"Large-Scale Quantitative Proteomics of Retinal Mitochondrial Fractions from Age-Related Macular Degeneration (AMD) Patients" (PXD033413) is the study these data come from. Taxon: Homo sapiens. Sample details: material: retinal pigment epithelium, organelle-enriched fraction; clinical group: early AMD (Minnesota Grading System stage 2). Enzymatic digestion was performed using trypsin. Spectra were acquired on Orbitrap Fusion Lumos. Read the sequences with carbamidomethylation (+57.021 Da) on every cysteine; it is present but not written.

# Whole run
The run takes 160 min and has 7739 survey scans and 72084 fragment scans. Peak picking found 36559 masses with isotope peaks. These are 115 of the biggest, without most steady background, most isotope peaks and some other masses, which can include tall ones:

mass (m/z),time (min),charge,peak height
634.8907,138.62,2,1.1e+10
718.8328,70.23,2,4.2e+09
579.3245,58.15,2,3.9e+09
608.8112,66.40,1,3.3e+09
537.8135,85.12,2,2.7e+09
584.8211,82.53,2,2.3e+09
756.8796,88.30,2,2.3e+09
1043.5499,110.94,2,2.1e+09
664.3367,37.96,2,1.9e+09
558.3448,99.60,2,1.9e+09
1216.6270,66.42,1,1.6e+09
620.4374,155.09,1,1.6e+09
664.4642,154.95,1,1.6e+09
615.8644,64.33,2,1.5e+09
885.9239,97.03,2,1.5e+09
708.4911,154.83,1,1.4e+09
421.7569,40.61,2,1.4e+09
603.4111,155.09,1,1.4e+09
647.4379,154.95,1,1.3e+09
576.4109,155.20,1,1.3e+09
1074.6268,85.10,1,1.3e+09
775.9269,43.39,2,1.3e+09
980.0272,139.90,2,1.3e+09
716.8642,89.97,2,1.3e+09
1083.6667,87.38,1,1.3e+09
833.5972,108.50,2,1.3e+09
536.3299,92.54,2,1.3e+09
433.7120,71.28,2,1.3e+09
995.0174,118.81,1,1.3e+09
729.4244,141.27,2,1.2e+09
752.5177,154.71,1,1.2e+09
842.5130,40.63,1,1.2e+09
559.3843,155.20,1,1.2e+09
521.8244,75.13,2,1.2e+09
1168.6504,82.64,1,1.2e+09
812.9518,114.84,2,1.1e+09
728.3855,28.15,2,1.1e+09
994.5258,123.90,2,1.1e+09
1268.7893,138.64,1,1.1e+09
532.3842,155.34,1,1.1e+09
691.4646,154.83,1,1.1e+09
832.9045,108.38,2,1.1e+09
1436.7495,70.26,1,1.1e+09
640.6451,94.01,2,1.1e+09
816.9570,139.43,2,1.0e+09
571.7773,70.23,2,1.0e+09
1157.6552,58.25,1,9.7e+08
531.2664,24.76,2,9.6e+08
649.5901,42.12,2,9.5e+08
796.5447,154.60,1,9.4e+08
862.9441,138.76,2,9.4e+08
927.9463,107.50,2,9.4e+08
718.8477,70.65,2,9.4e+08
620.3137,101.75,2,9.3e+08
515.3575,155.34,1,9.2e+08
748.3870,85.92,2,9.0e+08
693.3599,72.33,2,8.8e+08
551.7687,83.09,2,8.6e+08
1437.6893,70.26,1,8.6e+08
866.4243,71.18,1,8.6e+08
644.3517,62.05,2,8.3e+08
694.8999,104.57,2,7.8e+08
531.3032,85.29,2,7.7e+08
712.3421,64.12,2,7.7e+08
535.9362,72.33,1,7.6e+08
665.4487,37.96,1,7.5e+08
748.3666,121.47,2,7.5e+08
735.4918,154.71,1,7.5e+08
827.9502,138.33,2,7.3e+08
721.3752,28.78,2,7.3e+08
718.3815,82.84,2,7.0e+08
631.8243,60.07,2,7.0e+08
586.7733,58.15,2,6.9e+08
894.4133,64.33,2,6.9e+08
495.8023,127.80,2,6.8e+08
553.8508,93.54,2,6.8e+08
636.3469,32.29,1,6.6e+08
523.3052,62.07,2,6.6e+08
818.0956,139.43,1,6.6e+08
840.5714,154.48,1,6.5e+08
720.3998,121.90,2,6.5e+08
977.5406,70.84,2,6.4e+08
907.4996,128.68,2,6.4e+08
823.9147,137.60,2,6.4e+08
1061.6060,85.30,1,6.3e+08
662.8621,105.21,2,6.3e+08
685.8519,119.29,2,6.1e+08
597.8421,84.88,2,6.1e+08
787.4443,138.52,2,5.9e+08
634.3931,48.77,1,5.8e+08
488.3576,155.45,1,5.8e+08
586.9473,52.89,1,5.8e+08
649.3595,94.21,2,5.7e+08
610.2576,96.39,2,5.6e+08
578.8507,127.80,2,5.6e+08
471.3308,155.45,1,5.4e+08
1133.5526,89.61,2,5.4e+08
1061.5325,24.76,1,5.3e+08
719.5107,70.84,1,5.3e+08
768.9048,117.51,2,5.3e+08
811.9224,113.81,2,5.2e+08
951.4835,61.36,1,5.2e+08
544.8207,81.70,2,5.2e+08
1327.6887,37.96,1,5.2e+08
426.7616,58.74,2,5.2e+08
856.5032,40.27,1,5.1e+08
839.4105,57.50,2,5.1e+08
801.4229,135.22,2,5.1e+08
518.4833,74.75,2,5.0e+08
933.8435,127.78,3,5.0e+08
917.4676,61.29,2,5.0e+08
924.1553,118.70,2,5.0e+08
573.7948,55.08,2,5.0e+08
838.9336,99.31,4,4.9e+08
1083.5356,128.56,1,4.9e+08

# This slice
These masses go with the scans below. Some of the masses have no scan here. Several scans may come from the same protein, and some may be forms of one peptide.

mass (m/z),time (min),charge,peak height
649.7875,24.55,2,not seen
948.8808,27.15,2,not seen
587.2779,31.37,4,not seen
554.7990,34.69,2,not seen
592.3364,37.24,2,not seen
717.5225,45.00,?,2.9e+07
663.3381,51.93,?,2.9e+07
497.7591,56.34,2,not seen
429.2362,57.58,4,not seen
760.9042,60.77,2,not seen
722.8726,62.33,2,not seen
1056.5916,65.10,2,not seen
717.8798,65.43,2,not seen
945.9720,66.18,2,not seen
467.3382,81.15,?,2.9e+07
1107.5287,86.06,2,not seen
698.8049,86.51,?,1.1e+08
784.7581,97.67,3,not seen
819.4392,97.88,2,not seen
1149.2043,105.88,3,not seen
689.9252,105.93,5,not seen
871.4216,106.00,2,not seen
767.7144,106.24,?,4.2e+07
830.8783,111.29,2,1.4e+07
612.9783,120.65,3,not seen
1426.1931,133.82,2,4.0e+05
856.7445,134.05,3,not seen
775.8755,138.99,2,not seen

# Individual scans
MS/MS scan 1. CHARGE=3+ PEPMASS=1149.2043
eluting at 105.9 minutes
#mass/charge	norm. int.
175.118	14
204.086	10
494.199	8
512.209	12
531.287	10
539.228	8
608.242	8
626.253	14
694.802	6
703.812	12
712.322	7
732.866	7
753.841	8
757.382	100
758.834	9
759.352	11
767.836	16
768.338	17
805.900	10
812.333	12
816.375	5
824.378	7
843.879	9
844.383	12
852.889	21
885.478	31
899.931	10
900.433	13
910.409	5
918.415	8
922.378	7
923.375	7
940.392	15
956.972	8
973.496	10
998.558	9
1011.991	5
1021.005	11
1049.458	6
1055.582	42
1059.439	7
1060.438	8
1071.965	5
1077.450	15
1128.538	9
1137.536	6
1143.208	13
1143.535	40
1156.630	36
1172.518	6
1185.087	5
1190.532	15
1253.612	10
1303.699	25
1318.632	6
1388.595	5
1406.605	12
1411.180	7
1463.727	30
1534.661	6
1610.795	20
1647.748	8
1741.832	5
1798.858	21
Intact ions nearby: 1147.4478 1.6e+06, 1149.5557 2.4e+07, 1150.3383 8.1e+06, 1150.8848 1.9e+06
Top hit: EGSTHNWQHITDQIGMFCFTGLKPEQVER (prob. 99%)
Explained peaks:
| m/z | ion |
|---|---|
| 175.12 | y1 |
| 494.20 | b5-18 |
| 512.21 | b5 |
| 531.29 | y4 |
| 539.23 | b9^2 |
| 608.24 | b6-18 |
| 626.25 | b6 |
| 694.80 | b12-18^2 |
| 703.81 | b12^2 |
| 757.38 | y6 |
| 758.83 | b13-18^2 |
| 767.84 | b13^2 |
| 768.34 | b13^2 iso1 |
| 805.90 | y13^2 |
| 812.33 | b7 |
| 824.38 | b14^2 |
| 843.88 | b15-18^2 |
| 844.38 | b15-17^2 |
| 852.89 | b15^2 |
| 885.48 | y7 |
| 899.93 | y15^2 |
| 900.43 | y15^2 iso1 |
| 918.42 | b16^2 |
| 922.38 | b8-18 |
| 923.38 | b8-18 iso1 |
| 940.39 | b8 |
| 998.56 | y8 |
| 1011.99 | y17-17^2 |
| 1049.46 | a9 |
| 1055.58 | y9 |
| 1059.44 | b9-18 |
| 1060.44 | b9-18 iso1 |
| 1071.97 | b18^2 |
| 1077.45 | b9 |
| 1128.54 | y19^2 |
| 1143.21 | prec-18^3 |
| 1143.54 | prec-17^3 |
| 1156.63 | y10 |
| 1172.52 | b10-18 |
| 1185.09 | y20^2 |
| 1190.53 | b10 |
| 1253.61 | y21^2 |
| 1303.70 | y11 |
| 1388.60 | b12-18 |
| 1406.61 | b12 |
| 1463.73 | y12 |
| 1534.66 | b13 |
| 1610.80 | y13 |
| 1647.75 | b14 |
| 1741.83 | y14 |
| 1798.86 | y15 |

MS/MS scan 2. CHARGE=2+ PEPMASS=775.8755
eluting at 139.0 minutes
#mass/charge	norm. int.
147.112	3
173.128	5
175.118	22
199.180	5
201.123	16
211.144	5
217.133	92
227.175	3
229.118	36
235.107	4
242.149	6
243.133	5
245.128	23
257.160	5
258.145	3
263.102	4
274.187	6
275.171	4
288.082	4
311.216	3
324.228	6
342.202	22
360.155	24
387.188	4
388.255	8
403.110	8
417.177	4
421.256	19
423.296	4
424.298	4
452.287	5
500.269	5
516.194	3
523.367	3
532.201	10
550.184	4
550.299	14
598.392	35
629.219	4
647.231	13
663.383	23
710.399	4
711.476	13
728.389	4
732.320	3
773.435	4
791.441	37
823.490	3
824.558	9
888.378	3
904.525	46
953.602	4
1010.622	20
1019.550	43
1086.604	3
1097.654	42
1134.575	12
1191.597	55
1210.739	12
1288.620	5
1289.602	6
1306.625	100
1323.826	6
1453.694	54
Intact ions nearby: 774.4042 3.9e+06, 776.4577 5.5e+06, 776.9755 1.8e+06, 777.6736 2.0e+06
Top hit: PFDGDDIQLEFVR (prob. 99%)
Explained peaks:
| m/z | ion |
|---|---|
| 175.12 | y1 |
| 201.12 | internal-DI-28 |
| 217.13 | a2 |
| 229.12 | internal-DI |
| 235.11 | internal-FD-28 |
| 242.15 | internal-IQ |
| 243.13 | internal-LE |
| 245.13 | b2 |
| 257.16 | y2-17 |
| 263.10 | internal-FD |
| 274.19 | y2 |
| 288.08 | internal-DGD |
| 360.16 | b3 |
| 403.11 | internal-DGDD |
| 417.18 | b4 |
| 421.26 | y3 |
| 532.20 | b5 |
| 550.30 | y4 |
| 629.22 | b6-18 |
| 647.23 | b6 |
| 663.38 | y5 |
| 773.44 | y6-18 |
| 791.44 | y6 |
| 888.38 | b8 |
| 904.53 | y7 |
| 1019.55 | y8 |
| 1134.58 | y9 |
| 1191.60 | y10 |
| 1288.62 | y11-18 |
| 1289.60 | y11-17 |
| 1306.63 | y11 |
| 1453.69 | y12 |

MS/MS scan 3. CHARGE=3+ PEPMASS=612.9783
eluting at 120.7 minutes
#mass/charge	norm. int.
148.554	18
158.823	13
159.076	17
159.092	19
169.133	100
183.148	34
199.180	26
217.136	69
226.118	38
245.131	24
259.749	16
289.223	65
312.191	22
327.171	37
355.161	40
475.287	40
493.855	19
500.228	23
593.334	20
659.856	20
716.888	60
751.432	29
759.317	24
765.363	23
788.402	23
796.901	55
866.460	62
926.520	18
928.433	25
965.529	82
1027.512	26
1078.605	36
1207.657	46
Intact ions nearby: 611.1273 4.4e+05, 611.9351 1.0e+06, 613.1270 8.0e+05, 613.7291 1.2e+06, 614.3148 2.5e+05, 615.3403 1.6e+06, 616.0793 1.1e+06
Top hit: LMCPQEIVDYIADK[+14.0157]K (prob. 75%); alternatively LMCPQEIVDYIAD[+14.0157]KK (prob. 5%); alternatively LMCPQEIVDYIADKK[+14.0157] (prob. 5%)
Explained peaks (top candidate):
| m/z | ion |
|---|---|
| 217.14 | a2 |
| 226.12 | internal-PQ |
| 245.13 | b2 |
| 289.22 | y2 |
| 355.16 | internal-PQE |
| 475.29 | y4 |
| 716.89 | y12^2 |
| 751.43 | y6 |
| 759.32 | b6 |
| 796.90 | y13^2 |
| 866.46 | y7 |
| 965.53 | y8 |
| 1078.61 | y9 |
| 1207.66 | y10 |

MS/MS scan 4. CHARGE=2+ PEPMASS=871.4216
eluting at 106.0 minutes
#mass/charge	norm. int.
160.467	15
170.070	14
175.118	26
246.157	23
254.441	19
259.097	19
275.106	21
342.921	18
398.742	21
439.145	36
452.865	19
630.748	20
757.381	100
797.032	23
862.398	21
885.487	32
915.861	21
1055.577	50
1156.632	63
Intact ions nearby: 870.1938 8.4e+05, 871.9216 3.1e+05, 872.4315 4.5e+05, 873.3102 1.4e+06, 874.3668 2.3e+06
Against scan 1, this peptide measures about 1703.76 Da lighter. Shared peaks include scan 1's y1, y6, y9 and y10.
Top hit: MFCFTGLKPEQVER (prob. 90%)
Explained peaks:
| m/z | ion |
|---|---|
| 175.12 | y1 |
| 439.15 | b3 |
| 757.38 | y6 |
| 1055.58 | y9 |
| 1156.63 | y10 |

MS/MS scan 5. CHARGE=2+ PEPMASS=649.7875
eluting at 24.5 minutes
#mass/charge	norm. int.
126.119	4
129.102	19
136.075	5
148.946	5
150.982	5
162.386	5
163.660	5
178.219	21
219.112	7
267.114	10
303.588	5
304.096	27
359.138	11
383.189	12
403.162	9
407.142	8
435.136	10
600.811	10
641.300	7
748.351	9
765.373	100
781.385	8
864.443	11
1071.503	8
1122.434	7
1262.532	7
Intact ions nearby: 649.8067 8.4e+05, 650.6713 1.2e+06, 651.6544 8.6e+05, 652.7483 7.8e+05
Top hit: MDGMVPGNHQGR (prob. 90%)
Explained peaks:
| m/z | ion |
|---|---|
| 304.10 | b3 |
| 383.19 | y7^2 |
| 403.16 | internal-DGMV |
| 407.14 | a4 |
| 435.14 | b4 |
| 748.35 | y7-17 |
| 765.37 | y7 |
| 864.44 | y8 |

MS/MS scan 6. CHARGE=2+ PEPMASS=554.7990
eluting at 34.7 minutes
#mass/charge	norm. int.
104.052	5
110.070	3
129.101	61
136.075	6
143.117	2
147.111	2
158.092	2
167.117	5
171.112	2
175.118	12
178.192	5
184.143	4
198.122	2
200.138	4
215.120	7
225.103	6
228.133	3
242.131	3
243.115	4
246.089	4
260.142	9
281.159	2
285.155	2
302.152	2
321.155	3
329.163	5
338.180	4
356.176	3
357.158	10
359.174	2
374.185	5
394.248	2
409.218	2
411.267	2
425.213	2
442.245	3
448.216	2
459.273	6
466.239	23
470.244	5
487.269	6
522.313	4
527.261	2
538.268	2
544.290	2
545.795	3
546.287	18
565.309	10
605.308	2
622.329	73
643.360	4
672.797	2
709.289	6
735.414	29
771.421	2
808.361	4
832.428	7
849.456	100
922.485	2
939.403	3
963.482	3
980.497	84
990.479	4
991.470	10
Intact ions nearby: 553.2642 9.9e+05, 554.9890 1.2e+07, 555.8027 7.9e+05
Top hit: KMNLGVGAYR (prob. 99%)
Explained peaks:
| m/z | ion |
|---|---|
| 104.05 | M immonium |
| 136.08 | Y immonium |
| 158.09 | y1-17 |
| 175.12 | y1 |
| 200.14 | internal-NL-28 |
| 228.13 | internal-NL |
| 242.13 | b2-18 |
| 243.12 | b2-17 |
| 246.09 | internal-MN |
| 260.14 | b2 |
| 285.16 | internal-NLG |
| 321.16 | y2-17 |
| 338.18 | y2 |
| 356.18 | b3-18 |
| 357.16 | b3-17 |
| 359.17 | internal-MNL |
| 374.19 | b3 |
| 409.22 | y3 |
| 459.27 | a4 |
| 466.24 | y4 |
| 470.24 | b4-17 |
| 487.27 | b4 |
| 527.26 | b5-17 |
| 544.29 | b5 |
| 545.80 | prec-18^2 |
| 546.29 | prec-17^2 |
| 565.31 | y5 |
| 605.31 | y6-17 |
| 622.33 | y6 |
| 643.36 | b6 |
| 735.41 | y7 |
| 771.42 | b8 |
| 832.43 | y8-17 |
| 849.46 | y8 |
| 980.50 | y9 |
Apparently also in the isolation window: GLMVTCGTDR (2+), giving b2 171.11, b3 302.15, y4 448.22, y6 709.29, y7 808.36, y8 939.40

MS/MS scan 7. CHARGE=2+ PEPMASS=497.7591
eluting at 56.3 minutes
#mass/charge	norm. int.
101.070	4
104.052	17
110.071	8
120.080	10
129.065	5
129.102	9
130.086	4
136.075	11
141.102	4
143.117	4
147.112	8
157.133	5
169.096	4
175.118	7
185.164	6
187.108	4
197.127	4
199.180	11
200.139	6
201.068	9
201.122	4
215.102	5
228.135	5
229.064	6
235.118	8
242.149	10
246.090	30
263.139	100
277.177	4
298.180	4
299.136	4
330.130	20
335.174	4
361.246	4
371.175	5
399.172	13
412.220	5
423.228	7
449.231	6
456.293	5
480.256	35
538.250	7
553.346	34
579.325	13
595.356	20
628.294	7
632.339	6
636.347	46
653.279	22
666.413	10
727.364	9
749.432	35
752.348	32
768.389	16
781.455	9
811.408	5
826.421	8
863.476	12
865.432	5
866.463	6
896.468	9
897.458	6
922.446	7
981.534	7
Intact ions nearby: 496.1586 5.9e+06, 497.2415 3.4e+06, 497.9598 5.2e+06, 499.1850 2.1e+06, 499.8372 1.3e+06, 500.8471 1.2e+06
Top hit: MNLGVGAYR[+14.0157] (prob. 55%)
Explained peaks:
| m/z | ion |
|---|---|
| 104.05 | M immonium |
| 136.08 | Y immonium |
| 228.14 | internal-VGA |
| 229.06 | b2-17 |
| 246.09 | b2 |
| 335.17 | y2-17 |
| 399.17 | b4-17 |
| 480.26 | y4 |
| 579.33 | y5 |
| 636.35 | y6 |
| 749.43 | y7 |
| 863.48 | y8 |

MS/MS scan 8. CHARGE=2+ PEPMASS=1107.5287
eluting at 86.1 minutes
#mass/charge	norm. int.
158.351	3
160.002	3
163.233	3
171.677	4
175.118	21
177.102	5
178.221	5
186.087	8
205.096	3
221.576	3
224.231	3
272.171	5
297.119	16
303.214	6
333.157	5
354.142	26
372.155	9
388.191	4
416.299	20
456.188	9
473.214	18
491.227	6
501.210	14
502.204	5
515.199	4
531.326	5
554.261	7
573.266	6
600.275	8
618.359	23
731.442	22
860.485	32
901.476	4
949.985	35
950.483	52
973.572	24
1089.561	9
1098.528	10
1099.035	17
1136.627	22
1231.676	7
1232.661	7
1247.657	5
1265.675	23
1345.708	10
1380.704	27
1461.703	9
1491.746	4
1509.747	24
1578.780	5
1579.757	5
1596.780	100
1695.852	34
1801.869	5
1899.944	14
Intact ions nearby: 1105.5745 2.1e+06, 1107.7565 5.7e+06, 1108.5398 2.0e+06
Top hit: EGQGFVSEDEYLEISDIKR (prob. 99%)
Explained peaks:
| m/z | ion |
|---|---|
| 175.12 | y1 |
| 177.10 | internal-GF-28 |
| 186.09 | internal-GQ |
| 205.10 | internal-GF |
| 297.12 | b3-18 |
| 303.21 | y2 |
| 333.16 | internal-QGF |
| 354.14 | b4-18 |
| 372.16 | b4 |
| 416.30 | y3 |
| 501.21 | b5-18 |
| 531.33 | y4 |
| 600.28 | b6-18 |
| 618.36 | y5 |
| 731.44 | y6 |
| 860.49 | y7 |
| 973.57 | y8 |
| 1098.53 | prec-18^2 |
| 1099.04 | prec-18^2 iso1 |
| 1136.63 | y9 |
| 1247.66 | y10-18 |
| 1265.68 | y10 |
| 1380.70 | y11 |
| 1491.75 | y12-18 |
| 1509.75 | y12 |
| 1578.78 | y13-18 |
| 1579.76 | y13-17 |
| 1596.78 | y13 |
| 1695.85 | y14 |
| 1899.94 | y16 |

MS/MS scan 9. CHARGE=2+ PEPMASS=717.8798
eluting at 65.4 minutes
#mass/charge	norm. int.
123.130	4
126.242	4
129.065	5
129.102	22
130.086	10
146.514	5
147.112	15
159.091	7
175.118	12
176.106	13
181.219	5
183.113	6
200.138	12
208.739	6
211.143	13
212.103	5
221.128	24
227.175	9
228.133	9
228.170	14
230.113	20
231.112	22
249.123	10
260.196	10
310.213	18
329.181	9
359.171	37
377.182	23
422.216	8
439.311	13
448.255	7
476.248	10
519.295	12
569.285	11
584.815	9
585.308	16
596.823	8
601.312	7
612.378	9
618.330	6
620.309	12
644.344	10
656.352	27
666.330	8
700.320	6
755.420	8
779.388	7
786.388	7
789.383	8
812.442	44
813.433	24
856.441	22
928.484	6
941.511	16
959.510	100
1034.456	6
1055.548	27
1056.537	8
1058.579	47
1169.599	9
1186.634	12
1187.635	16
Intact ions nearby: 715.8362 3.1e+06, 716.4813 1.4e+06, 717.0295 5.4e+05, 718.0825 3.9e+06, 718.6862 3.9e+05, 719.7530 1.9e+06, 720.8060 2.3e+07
Top hit: FTQVFGVHQMLK (prob. 99%)
Explained peaks:
| m/z | ion |
|---|---|
| 129.10 | y1-18 |
| 130.09 | y1-17 |
| 147.11 | y1 |
| 200.14 | internal-QV-28 |
| 212.10 | internal-TQ-18 |
| 221.13 | a2 |
| 228.13 | internal-QV |
| 230.11 | internal-TQ |
| 231.11 | b2-18 |
| 249.12 | b2 |
| 260.20 | y2 |
| 329.18 | internal-TQV |
| 359.17 | b3-18 |
| 377.18 | b3 |
| 422.22 | internal-GVHQ |
| 448.26 | a4 |
| 476.25 | b4 |
| 519.30 | y4 |
| 585.31 | y10-17^2 |
| 644.34 | y11^2 |
| 656.35 | y5 |
| 755.42 | y6 |
| 812.44 | y7 |
| 959.51 | y8 |
| 1058.58 | y9 |
| 1186.63 | y10 |
| 1187.64 | y10 iso1 |

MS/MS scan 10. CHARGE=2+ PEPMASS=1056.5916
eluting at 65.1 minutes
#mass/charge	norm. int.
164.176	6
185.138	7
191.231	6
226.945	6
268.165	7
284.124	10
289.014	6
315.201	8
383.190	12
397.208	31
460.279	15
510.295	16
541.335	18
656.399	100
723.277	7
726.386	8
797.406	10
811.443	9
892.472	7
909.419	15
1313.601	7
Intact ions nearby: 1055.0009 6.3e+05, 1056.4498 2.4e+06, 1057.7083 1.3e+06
Top hit: unassigned

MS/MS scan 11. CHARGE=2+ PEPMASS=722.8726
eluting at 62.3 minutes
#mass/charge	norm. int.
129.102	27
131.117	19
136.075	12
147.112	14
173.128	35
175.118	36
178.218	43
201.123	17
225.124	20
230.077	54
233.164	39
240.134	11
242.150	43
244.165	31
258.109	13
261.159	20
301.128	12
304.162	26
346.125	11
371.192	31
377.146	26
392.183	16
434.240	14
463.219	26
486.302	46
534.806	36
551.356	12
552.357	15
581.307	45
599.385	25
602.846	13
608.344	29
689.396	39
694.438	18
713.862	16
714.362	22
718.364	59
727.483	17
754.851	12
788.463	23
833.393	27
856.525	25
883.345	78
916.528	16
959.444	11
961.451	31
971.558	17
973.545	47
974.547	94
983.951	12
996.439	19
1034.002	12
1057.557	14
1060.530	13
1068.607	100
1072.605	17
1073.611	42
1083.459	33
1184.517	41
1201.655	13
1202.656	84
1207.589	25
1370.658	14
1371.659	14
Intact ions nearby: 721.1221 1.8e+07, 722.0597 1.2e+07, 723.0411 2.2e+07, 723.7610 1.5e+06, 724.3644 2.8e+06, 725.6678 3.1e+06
Top hit: NDFPDEKIPTLR (prob. 99%)
Explained peaks:
| m/z | ion |
|---|---|
| 175.12 | y1 |
| 230.08 | b2 |
| 377.15 | b3 |
| 486.30 | y4 |
| 534.81 | y9^2 |
| 599.39 | y5 |
| 608.34 | y10^2 |
| 713.86 | prec-18^2 |
| 714.36 | prec-17^2 |
| 727.48 | y6 |
| 856.53 | y7 |
| 959.44 | b8 |
| 971.56 | y8 |
| 1068.61 | y9 |
Apparently also in the isolation window: LQEVGQVSVSLQR (2+), giving b2 242.15, b3 371.19, y6 689.40, y7 788.46, y9 973.55, y10 1072.61, y11 1201.66

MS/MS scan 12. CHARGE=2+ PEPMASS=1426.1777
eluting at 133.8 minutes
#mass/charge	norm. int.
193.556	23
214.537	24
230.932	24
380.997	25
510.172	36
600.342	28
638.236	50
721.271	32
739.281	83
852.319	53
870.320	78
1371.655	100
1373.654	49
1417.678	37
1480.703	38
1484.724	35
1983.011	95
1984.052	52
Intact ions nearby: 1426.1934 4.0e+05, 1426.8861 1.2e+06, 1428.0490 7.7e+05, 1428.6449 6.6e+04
Top hit: CQ[-17.0265]THQTMPVTSILPMDVSQNPLASGR (prob. 35%)
Explained peaks:
| m/z | ion |
|---|---|
| 510.17 | b4 |
| 600.34 | y6 |
| 638.24 | b5 |
| 721.27 | b6-18 |
| 739.28 | b6 |
| 852.32 | b7-18 |
| 870.32 | b7 |
| 1371.66 | y13 |
| 1417.68 | prec-17^2 |
| 1480.70 | b13 |
| 1484.72 | y14 |

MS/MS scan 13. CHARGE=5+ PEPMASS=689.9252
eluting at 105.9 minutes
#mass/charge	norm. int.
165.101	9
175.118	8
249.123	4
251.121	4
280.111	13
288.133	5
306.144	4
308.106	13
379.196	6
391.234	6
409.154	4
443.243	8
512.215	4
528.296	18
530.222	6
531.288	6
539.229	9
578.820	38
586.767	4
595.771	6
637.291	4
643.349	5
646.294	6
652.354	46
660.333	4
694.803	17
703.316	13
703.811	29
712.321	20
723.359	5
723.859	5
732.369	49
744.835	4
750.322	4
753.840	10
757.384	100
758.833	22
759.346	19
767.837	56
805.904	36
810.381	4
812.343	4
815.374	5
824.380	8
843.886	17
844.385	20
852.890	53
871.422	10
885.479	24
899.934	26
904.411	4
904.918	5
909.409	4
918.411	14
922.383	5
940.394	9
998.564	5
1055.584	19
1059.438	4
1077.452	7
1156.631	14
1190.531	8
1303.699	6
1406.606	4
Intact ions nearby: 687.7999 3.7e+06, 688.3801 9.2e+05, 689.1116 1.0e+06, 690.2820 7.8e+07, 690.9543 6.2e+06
Same neutral mass as scan 1, in a different charge state and at about the same time. Shared peaks include that scan's y6, y7, y8, y9, y10, y11, y13^2 and y15^2.
Top hit: EGSTHNWQHITDQIGMFCFTGLKPEQVER (prob. 99%)
Explained peaks:
| m/z | ion |
|---|---|
| 175.12 | y1 |
| 249.12 | internal-FT |
| 280.11 | internal-FC-28 |
| 288.13 | internal-FTG-18 |
| 306.14 | internal-FTG |
| 308.11 | internal-FC |
| 379.20 | y6^2 |
| 409.15 | internal-CFT |
| 443.24 | y7^2 |
| 512.22 | b5 |
| 528.30 | y9^2 |
| 530.22 | b9-18^2 |
| 531.29 | y4 |
| 539.23 | b9^2 |
| 578.82 | y10^2 |
| 586.77 | b10-18^2 |
| 595.77 | b10^2 |
| 637.29 | b11-18^2 |
| 643.35 | y11-18^2 |
| 646.29 | b11^2 |
| 652.35 | y11^2 |
| 660.33 | y5 |
| 694.80 | b12-18^2 |
| 703.81 | b12^2 |
| 723.36 | y12-18^2 |
| 723.86 | y12-17^2 |
| 732.37 | y12^2 |
| 757.38 | y6 |
| 758.83 | b13-18^2 |
| 767.84 | b13^2 |
| 805.90 | y13^2 |
| 815.37 | b14-18^2 |
| 824.38 | b14^2 |
| 843.89 | b15-18^2 |
| 844.39 | b15-17^2 |
| 852.89 | b15^2 |
| 871.42 | y14^2 |
| 885.48 | y7 |
| 899.93 | y15^2 |
| 909.41 | b16-18^2 |
| 918.41 | b16^2 |
| 922.38 | b8-18 |
| 940.39 | b8 |
| 998.56 | y8 |
| 1055.58 | y9 |
| 1059.44 | b9-18 |
| 1077.45 | b9 |
| 1156.63 | y10 |
| 1190.53 | b10 |
| 1303.70 | y11 |
| 1406.61 | b12 |

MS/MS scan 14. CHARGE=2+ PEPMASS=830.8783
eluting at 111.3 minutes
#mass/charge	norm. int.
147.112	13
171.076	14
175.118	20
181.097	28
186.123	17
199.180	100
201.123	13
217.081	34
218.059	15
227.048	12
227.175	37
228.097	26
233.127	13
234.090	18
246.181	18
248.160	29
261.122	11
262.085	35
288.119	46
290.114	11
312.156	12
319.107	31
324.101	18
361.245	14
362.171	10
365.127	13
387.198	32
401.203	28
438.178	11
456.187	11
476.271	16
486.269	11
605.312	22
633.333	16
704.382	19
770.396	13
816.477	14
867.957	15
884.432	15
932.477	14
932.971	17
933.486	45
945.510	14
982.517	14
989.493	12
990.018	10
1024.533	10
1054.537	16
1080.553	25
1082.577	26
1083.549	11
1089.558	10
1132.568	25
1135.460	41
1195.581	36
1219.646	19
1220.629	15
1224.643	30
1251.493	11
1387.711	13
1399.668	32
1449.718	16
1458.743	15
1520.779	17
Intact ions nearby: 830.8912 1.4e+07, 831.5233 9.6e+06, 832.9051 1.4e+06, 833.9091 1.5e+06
Top hit: not identified

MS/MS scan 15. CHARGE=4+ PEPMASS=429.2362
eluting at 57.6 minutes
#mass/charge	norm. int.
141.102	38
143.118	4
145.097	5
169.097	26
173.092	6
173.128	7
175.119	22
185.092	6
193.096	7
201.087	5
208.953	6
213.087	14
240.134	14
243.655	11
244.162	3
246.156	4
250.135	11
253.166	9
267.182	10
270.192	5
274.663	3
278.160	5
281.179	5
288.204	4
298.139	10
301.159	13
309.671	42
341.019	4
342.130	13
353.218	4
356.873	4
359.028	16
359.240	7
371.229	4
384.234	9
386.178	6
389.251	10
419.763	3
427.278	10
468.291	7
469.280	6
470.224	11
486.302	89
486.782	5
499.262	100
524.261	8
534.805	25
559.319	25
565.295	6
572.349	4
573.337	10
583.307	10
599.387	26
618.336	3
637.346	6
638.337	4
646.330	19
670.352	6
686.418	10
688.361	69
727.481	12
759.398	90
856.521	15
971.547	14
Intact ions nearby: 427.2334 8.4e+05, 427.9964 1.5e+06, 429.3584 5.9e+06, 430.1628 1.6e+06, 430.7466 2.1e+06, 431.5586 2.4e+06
Against scan 11, this peptide measures about 269.19 Da heavier. The peaks in common include scan 11's y1, y4, y5, y6, y7, y8 and y9^2. Shifted by that mass: scan 11's b2 to 499.26 (b4 here), b3 to 646.33 (b5 here).
Top hit: LRNDFPDEKIPTLR (prob. 99%)
Explained peaks:
| m/z | ion |
|---|---|
| 175.12 | y1 |
| 185.09 | internal-PD-28 |
| 213.09 | internal-PD |
| 243.66 | y4^2 |
| 250.14 | b4^2 |
| 253.17 | b2-17 |
| 270.19 | b2 |
| 288.20 | y2 |
| 342.13 | internal-PDE |
| 353.22 | internal-EKI-18 |
| 356.87 | y9^3 |
| 371.23 | internal-EKI |
| 384.23 | b3 |
| 386.18 | internal-RND |
| 389.25 | y3 |
| 419.76 | y7-18^2 |
| 468.29 | y4-18 |
| 469.28 | y4-17 |
| 470.22 | internal-PDEK |
| 486.30 | y4 |
| 499.26 | b4 |
| 534.81 | y9^2 |
| 583.31 | internal-PDEKI |
| 599.39 | y5 |
| 618.34 | a5 |
| 646.33 | b5 |
| 727.48 | y6 |
| 856.52 | y7 |
| 971.55 | y8 |

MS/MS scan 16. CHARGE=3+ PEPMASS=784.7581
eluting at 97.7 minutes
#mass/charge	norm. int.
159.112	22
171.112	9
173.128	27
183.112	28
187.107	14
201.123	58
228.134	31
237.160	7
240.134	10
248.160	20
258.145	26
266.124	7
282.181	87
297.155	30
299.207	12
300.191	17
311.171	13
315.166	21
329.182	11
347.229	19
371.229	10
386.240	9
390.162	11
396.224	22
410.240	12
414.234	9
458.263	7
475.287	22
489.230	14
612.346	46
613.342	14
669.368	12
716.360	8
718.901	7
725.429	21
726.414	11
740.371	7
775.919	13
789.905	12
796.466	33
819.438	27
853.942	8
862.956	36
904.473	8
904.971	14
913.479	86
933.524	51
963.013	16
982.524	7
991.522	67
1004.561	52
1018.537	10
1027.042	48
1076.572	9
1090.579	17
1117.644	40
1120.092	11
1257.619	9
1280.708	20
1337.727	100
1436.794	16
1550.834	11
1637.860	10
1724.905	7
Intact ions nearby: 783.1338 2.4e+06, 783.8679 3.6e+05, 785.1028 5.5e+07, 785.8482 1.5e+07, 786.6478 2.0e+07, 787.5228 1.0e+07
Top hit: ISVAGVTSSNVGYLAHAIHQVTK (prob. 99%)
Explained peaks:
| m/z | ion |
|---|---|
| 159.11 | internal-SV-28 |
| 171.11 | internal-VA |
| 173.13 | a2 |
| 183.11 | b2-18 |
| 187.11 | internal-SV |
| 201.12 | b2 |
| 228.13 | internal-QV |
| 240.13 | internal-SVA-18 |
| 248.16 | y2 |
| 258.15 | internal-SVA |
| 266.12 | internal-HQ |
| 282.18 | b3-18 |
| 300.19 | b3 |
| 311.17 | internal-QVT-18 |
| 315.17 | internal-SVAG |
| 329.18 | internal-QVT |
| 347.23 | y3 |
| 371.23 | b4 |
| 390.16 | internal-TSSN |
| 410.24 | b5-18 |
| 458.26 | y4-17 |
| 475.29 | y4 |
| 612.35 | y5 |
| 669.37 | y12^2 |
| 718.90 | y13^2 |
| 725.43 | y6 |
| 775.92 | y14^2 |
| 796.47 | y7 |
| 819.44 | y15^2 |
| 853.94 | y16-18^2 |
| 862.96 | y16^2 |
| 904.47 | y17-18^2 |
| 904.97 | y17-17^2 |
| 913.48 | y17^2 |
| 933.52 | y8 |
| 963.01 | y18^2 |
| 982.52 | y19-18^2 |
| 991.52 | y19^2 |
| 1004.56 | y9 |
| 1018.54 | y20-17^2 |
| 1027.04 | y20^2 |
| 1076.57 | y21^2 |
| 1117.64 | y10 |
| 1120.09 | y22^2 |
| 1280.71 | y11 |
| 1337.73 | y12 |
| 1436.79 | y13 |
| 1550.83 | y14 |
| 1637.86 | y15 |
| 1724.91 | y16 |

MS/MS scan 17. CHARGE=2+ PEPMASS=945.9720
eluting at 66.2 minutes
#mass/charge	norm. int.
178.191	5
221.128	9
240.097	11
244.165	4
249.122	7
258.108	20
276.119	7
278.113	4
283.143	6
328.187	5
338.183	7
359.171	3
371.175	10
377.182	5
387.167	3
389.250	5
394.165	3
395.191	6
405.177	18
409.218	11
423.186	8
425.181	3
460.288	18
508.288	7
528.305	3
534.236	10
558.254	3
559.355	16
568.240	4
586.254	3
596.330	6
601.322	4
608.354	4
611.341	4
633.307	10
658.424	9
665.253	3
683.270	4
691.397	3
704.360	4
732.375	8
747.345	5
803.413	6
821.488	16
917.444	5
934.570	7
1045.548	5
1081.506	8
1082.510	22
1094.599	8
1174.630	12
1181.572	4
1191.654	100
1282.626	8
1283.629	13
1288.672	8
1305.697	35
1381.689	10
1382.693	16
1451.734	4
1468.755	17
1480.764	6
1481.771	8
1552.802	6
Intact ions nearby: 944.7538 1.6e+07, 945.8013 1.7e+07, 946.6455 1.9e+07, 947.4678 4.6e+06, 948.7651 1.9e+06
Top hit: SSTFYNPCIYVVANKK (prob. 99%)
Explained peaks:
| m/z | ion |
|---|---|
| 221.13 | internal-TF-28 |
| 249.12 | internal-TF |
| 258.11 | b3-18 |
| 276.12 | b3 |
| 278.11 | internal-YN |
| 371.18 | internal-PCI |
| 389.25 | y3 |
| 395.19 | a4 |
| 405.18 | b4-18 |
| 423.19 | b4 |
| 425.18 | internal-FYN |
| 460.29 | y4 |
| 534.24 | internal-PCIY |
| 558.25 | a5 |
| 559.36 | y5 |
| 568.24 | b5-18 |
| 586.25 | b5 |
| 596.33 | y10^2 |
| 633.31 | internal-PCIYV |
| 658.42 | y6 |
| 683.27 | b6-17 |
| 732.38 | internal-PCIYVV |
| 821.49 | y7 |
| 934.57 | y8 |
| 1094.60 | y9 |
| 1174.63 | y10-17 |
| 1191.65 | y10 |
| 1288.67 | y11-17 |
| 1305.70 | y11 |
| 1451.73 | y12-17 |
| 1468.76 | y12 |

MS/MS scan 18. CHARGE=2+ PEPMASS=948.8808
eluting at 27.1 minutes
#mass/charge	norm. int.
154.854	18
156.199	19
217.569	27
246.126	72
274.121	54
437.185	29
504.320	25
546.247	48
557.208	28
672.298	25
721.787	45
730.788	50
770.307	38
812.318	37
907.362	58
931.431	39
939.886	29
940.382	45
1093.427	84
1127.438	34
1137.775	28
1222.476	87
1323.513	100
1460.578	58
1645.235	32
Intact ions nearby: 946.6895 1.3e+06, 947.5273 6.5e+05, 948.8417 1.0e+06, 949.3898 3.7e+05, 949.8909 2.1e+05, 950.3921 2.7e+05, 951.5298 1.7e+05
Top hit: CLYHTEGEHCQFCR (prob. 99%)
Explained peaks:
| m/z | ion |
|---|---|
| 246.13 | a2 |
| 274.12 | b2 |
| 437.19 | b3 |
| 721.79 | y11-18^2 |
| 730.79 | y11^2 |
| 770.31 | y5 |
| 812.32 | y12^2 |
| 907.36 | y6 |
| 939.89 | prec-18^2 |
| 940.38 | prec-17^2 |
| 1093.43 | y8 |
| 1127.44 | b9 |
| 1222.48 | y9 |
| 1323.51 | y10 |
| 1460.58 | y11 |

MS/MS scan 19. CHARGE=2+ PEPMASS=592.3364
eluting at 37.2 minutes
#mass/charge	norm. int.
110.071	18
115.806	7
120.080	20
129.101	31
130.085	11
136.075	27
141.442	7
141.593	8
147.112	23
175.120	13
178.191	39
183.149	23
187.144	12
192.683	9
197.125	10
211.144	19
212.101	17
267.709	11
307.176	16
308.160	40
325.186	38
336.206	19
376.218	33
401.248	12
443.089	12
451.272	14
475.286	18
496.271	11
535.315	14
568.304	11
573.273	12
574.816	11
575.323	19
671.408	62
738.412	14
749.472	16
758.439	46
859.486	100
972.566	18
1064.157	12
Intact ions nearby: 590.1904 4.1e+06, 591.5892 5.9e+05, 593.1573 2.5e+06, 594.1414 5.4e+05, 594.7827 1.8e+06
Top hit: NPITSPVVTQK (prob. 99%)
Explained peaks:
| m/z | ion |
|---|---|
| 129.10 | y1-18 |
| 130.09 | y1-17 |
| 147.11 | y1 |
| 183.15 | internal-PI-28 |
| 211.14 | internal-PI |
| 212.10 | b2 |
| 307.18 | b3-18 |
| 308.16 | b3-17 |
| 325.19 | b3 |
| 336.21 | y6^2 |
| 376.22 | y3 |
| 475.29 | y4 |
| 535.32 | y10^2 |
| 671.41 | y6 |
| 758.44 | y7 |
| 859.49 | y8 |
| 972.57 | y9 |

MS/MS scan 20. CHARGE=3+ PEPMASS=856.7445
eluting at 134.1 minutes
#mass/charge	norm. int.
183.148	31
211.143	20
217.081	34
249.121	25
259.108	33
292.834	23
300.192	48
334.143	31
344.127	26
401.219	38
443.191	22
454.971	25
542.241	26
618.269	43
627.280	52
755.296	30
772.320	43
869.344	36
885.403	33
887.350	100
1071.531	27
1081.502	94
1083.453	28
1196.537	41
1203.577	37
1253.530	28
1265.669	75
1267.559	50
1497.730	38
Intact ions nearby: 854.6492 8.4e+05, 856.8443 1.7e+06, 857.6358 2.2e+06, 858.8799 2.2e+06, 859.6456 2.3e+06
Top hit: CQTHQTMPVTSILPMDVSQNPLA (prob. 60%)
Explained peaks:
| m/z | ion |
|---|---|
| 300.19 | y3 |
| 344.13 | internal-PMD |
| 542.24 | b9^2 |
| 627.28 | b11-18^2 |
| 869.34 | b7-18 |
| 887.35 | b7 |
| 1071.53 | y10 |
| 1083.45 | b9 |
| 1253.53 | b11-18 |
| 1497.73 | b13 |

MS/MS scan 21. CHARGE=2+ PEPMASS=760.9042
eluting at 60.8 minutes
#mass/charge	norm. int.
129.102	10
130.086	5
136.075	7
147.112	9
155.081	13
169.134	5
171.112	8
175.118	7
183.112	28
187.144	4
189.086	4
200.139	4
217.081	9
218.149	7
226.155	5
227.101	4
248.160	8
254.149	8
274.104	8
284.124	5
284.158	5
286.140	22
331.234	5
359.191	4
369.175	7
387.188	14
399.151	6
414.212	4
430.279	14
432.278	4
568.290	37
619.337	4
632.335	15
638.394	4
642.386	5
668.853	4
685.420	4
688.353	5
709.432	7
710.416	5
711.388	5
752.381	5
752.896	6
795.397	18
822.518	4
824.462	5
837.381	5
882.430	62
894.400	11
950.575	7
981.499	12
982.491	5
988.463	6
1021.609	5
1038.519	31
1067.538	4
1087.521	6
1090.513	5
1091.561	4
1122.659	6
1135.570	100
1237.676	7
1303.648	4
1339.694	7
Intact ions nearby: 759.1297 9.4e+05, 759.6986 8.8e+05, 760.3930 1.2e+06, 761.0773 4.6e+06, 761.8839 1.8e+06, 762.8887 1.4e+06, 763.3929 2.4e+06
Top hit: GPEDTAQLAHAVLAK (prob. 99%)
Explained peaks:
| m/z | ion |
|---|---|
| 129.10 | y1-18 |
| 130.09 | y1-17 |
| 147.11 | y1 |
| 155.08 | b2 |
| 200.14 | y2-18 |
| 218.15 | y2 |
| 284.12 | b3 |
| 331.23 | y3 |
| 399.15 | b4 |
| 619.34 | y12^2 |
| 638.39 | y6 |
| 709.43 | y7 |
| 752.38 | prec-17^2 |
| 822.52 | y8 |
| 950.58 | y9 |
| 1021.61 | y10 |
| 1122.66 | y11 |
| 1237.68 | y12 |
| 1303.65 | b13 |
Apparently also in the isolation window: LGDTPGVSYSDIAAR (2+), giving b2 171.11, y1 175.12, b3 286.14, b4 387.19, y4 430.28, y6 632.34, y7 795.40, y8 882.43, y9 981.50, y10 1038.52, y11 1135.57

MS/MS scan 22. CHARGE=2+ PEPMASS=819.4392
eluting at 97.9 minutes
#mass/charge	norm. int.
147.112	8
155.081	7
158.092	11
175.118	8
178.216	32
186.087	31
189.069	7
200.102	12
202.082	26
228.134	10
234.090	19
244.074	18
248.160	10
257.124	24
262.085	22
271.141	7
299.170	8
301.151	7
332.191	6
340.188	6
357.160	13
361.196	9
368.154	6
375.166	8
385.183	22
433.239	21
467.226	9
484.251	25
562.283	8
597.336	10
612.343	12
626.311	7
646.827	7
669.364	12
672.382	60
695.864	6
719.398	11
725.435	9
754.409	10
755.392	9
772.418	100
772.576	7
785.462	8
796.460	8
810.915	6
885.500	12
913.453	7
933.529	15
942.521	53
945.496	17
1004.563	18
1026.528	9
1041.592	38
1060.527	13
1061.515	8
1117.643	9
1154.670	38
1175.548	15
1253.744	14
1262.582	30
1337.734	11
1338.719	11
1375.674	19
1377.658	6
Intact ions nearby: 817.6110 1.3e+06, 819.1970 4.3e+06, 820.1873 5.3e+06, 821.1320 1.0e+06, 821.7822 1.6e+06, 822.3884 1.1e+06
Against scan 16, this peptide measures about 714.39 Da lighter. The peaks in common include that scan's y5, y6, y7, y8, y9, y10, y12 and y12^2.
Top hit: SNVGYLAHAIHQVTK (prob. 99%)
Explained peaks:
| m/z | ion |
|---|---|
| 147.11 | y1 |
| 202.08 | b2 |
| 248.16 | y2 |
| 301.15 | b3 |
| 612.34 | y5 |
| 669.36 | y12^2 |
| 695.86 | b13^2 |
| 725.44 | y6 |
| 796.46 | y7 |
| 810.92 | prec-17^2 |
| 913.45 | b9 |
| 933.53 | y8 |
| 1004.56 | y9 |
| 1026.53 | b10 |
| 1117.64 | y10 |
| 1337.73 | y12 |

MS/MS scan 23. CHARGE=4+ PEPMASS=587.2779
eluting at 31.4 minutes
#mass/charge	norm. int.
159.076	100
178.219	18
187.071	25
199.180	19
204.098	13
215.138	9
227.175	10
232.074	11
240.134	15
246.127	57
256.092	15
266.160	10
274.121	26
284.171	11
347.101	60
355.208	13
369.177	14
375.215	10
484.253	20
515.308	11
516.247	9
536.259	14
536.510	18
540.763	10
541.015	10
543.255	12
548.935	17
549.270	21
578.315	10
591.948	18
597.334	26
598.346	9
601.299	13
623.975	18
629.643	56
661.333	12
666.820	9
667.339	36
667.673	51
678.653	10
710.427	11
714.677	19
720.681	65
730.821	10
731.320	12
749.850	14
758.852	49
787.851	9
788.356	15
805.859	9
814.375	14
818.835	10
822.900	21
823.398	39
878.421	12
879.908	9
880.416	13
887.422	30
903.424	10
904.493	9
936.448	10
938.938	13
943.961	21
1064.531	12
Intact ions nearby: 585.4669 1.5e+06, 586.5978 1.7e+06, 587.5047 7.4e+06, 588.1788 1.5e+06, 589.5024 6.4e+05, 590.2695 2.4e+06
Top hit: DACIIEKGEEHCGHLIEAHK (prob. 99%)
Explained peaks:
| m/z | ion |
|---|---|
| 159.08 | a2 |
| 187.07 | b2 |
| 199.18 | internal-II-28 |
| 227.18 | internal-II |
| 232.07 | internal-AC |
| 246.13 | internal-CI-28 |
| 266.16 | y2-18 |
| 274.12 | internal-CI |
| 284.17 | y2 |
| 347.10 | b3 |
| 355.21 | y3 |
| 484.25 | y4 |
| 516.25 | internal-CIIE |
| 540.76 | y18^4 |
| 541.02 | y18^4 iso1 |
| 548.94 | y14^3 |
| 549.27 | y14^3 iso1 |
| 591.95 | y15^3 |
| 597.33 | y5 |
| 601.30 | y10^2 |
| 629.64 | y16^3 |
| 667.34 | y17^3 |
| 667.67 | y17^3 iso1 |
| 710.43 | y6 |
| 720.68 | y18^3 |
| 749.85 | y13-18^2 |
| 758.85 | y13^2 |
| 814.38 | y14-17^2 |
| 818.84 | b14^2 |
| 822.90 | y14^2 |
| 823.40 | y14^2 iso1 |
| 878.42 | y15-18^2 |
| 887.42 | b8 |
| 904.49 | y8 |
| 943.96 | y16^2 |
| 1064.53 | y9 |

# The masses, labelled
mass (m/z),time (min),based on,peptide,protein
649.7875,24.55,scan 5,MDGMVPGNHQGR,EXD2
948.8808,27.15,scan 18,CLYHTEGEHCQFCR,LAMB1
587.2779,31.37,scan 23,DACIIEKGEEHCGHLIEAHK,COX17
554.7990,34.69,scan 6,KMNLGVGAYR,GOT2
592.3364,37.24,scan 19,NPITSPVVTQK,HMGCR
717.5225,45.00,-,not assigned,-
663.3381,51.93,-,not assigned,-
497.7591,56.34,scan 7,MNLGVGAYR[+14.0157] (uncertain),"GOT2, if the peptide is right"
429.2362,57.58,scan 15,LRNDFPDEKIPTLR,GDE1
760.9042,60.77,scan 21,GPEDTAQLAHAVLAK,STXBP2
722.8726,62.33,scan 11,NDFPDEKIPTLR,GDE1
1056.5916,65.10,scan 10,not assigned,-
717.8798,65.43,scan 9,FTQVFGVHQMLK,TMEM186
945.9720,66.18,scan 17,SSTFYNPCIYVVANKK,RRH
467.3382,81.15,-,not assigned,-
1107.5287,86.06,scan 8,EGQGFVSEDEYLEISDIKR,OPCML
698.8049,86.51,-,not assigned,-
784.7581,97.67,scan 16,ISVAGVTSSNVGYLAHAIHQVTK,GOT2
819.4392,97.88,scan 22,SNVGYLAHAIHQVTK,GOT2
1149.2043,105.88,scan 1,EGSTHNWQHITDQIGMFCFTGLKPEQVER,GOT2
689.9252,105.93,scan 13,EGSTHNWQHITDQIGMFCFTGLKPEQVER,GOT2
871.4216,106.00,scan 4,MFCFTGLKPEQVER,GOT2
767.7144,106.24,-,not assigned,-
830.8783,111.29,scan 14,not assigned,-
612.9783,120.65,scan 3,LMCPQEIVDYIADK[+14.0157]K (site uncertain),NDUFAB1
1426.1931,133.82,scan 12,CQ[-17.0265]THQTMPVTSILPMDVSQNPLASGR (only a guess),"RRH, if the peptide is right"
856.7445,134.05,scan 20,CQTHQTMPVTSILPMDVSQNPLA (uncertain),"RRH, if the peptide is right"
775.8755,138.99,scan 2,PFDGDDIQLEFVR,DDOST

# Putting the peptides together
- Scans 1, 4, 6, 13, 16 and 22: 5 peptides of Aspartate aminotransferase, mitochondrial (GOT2, P00505). These scans cover residues 59-68, 365-393 and 408-430 of its 430 residues. Scan 7 may belong here too.
- Scans 11 and 15: 2 peptides of Glycerophosphodiester phosphodiesterase 1 (GDE1, Q9NZC3). These scans cover residues 145-158 of its 331 residues.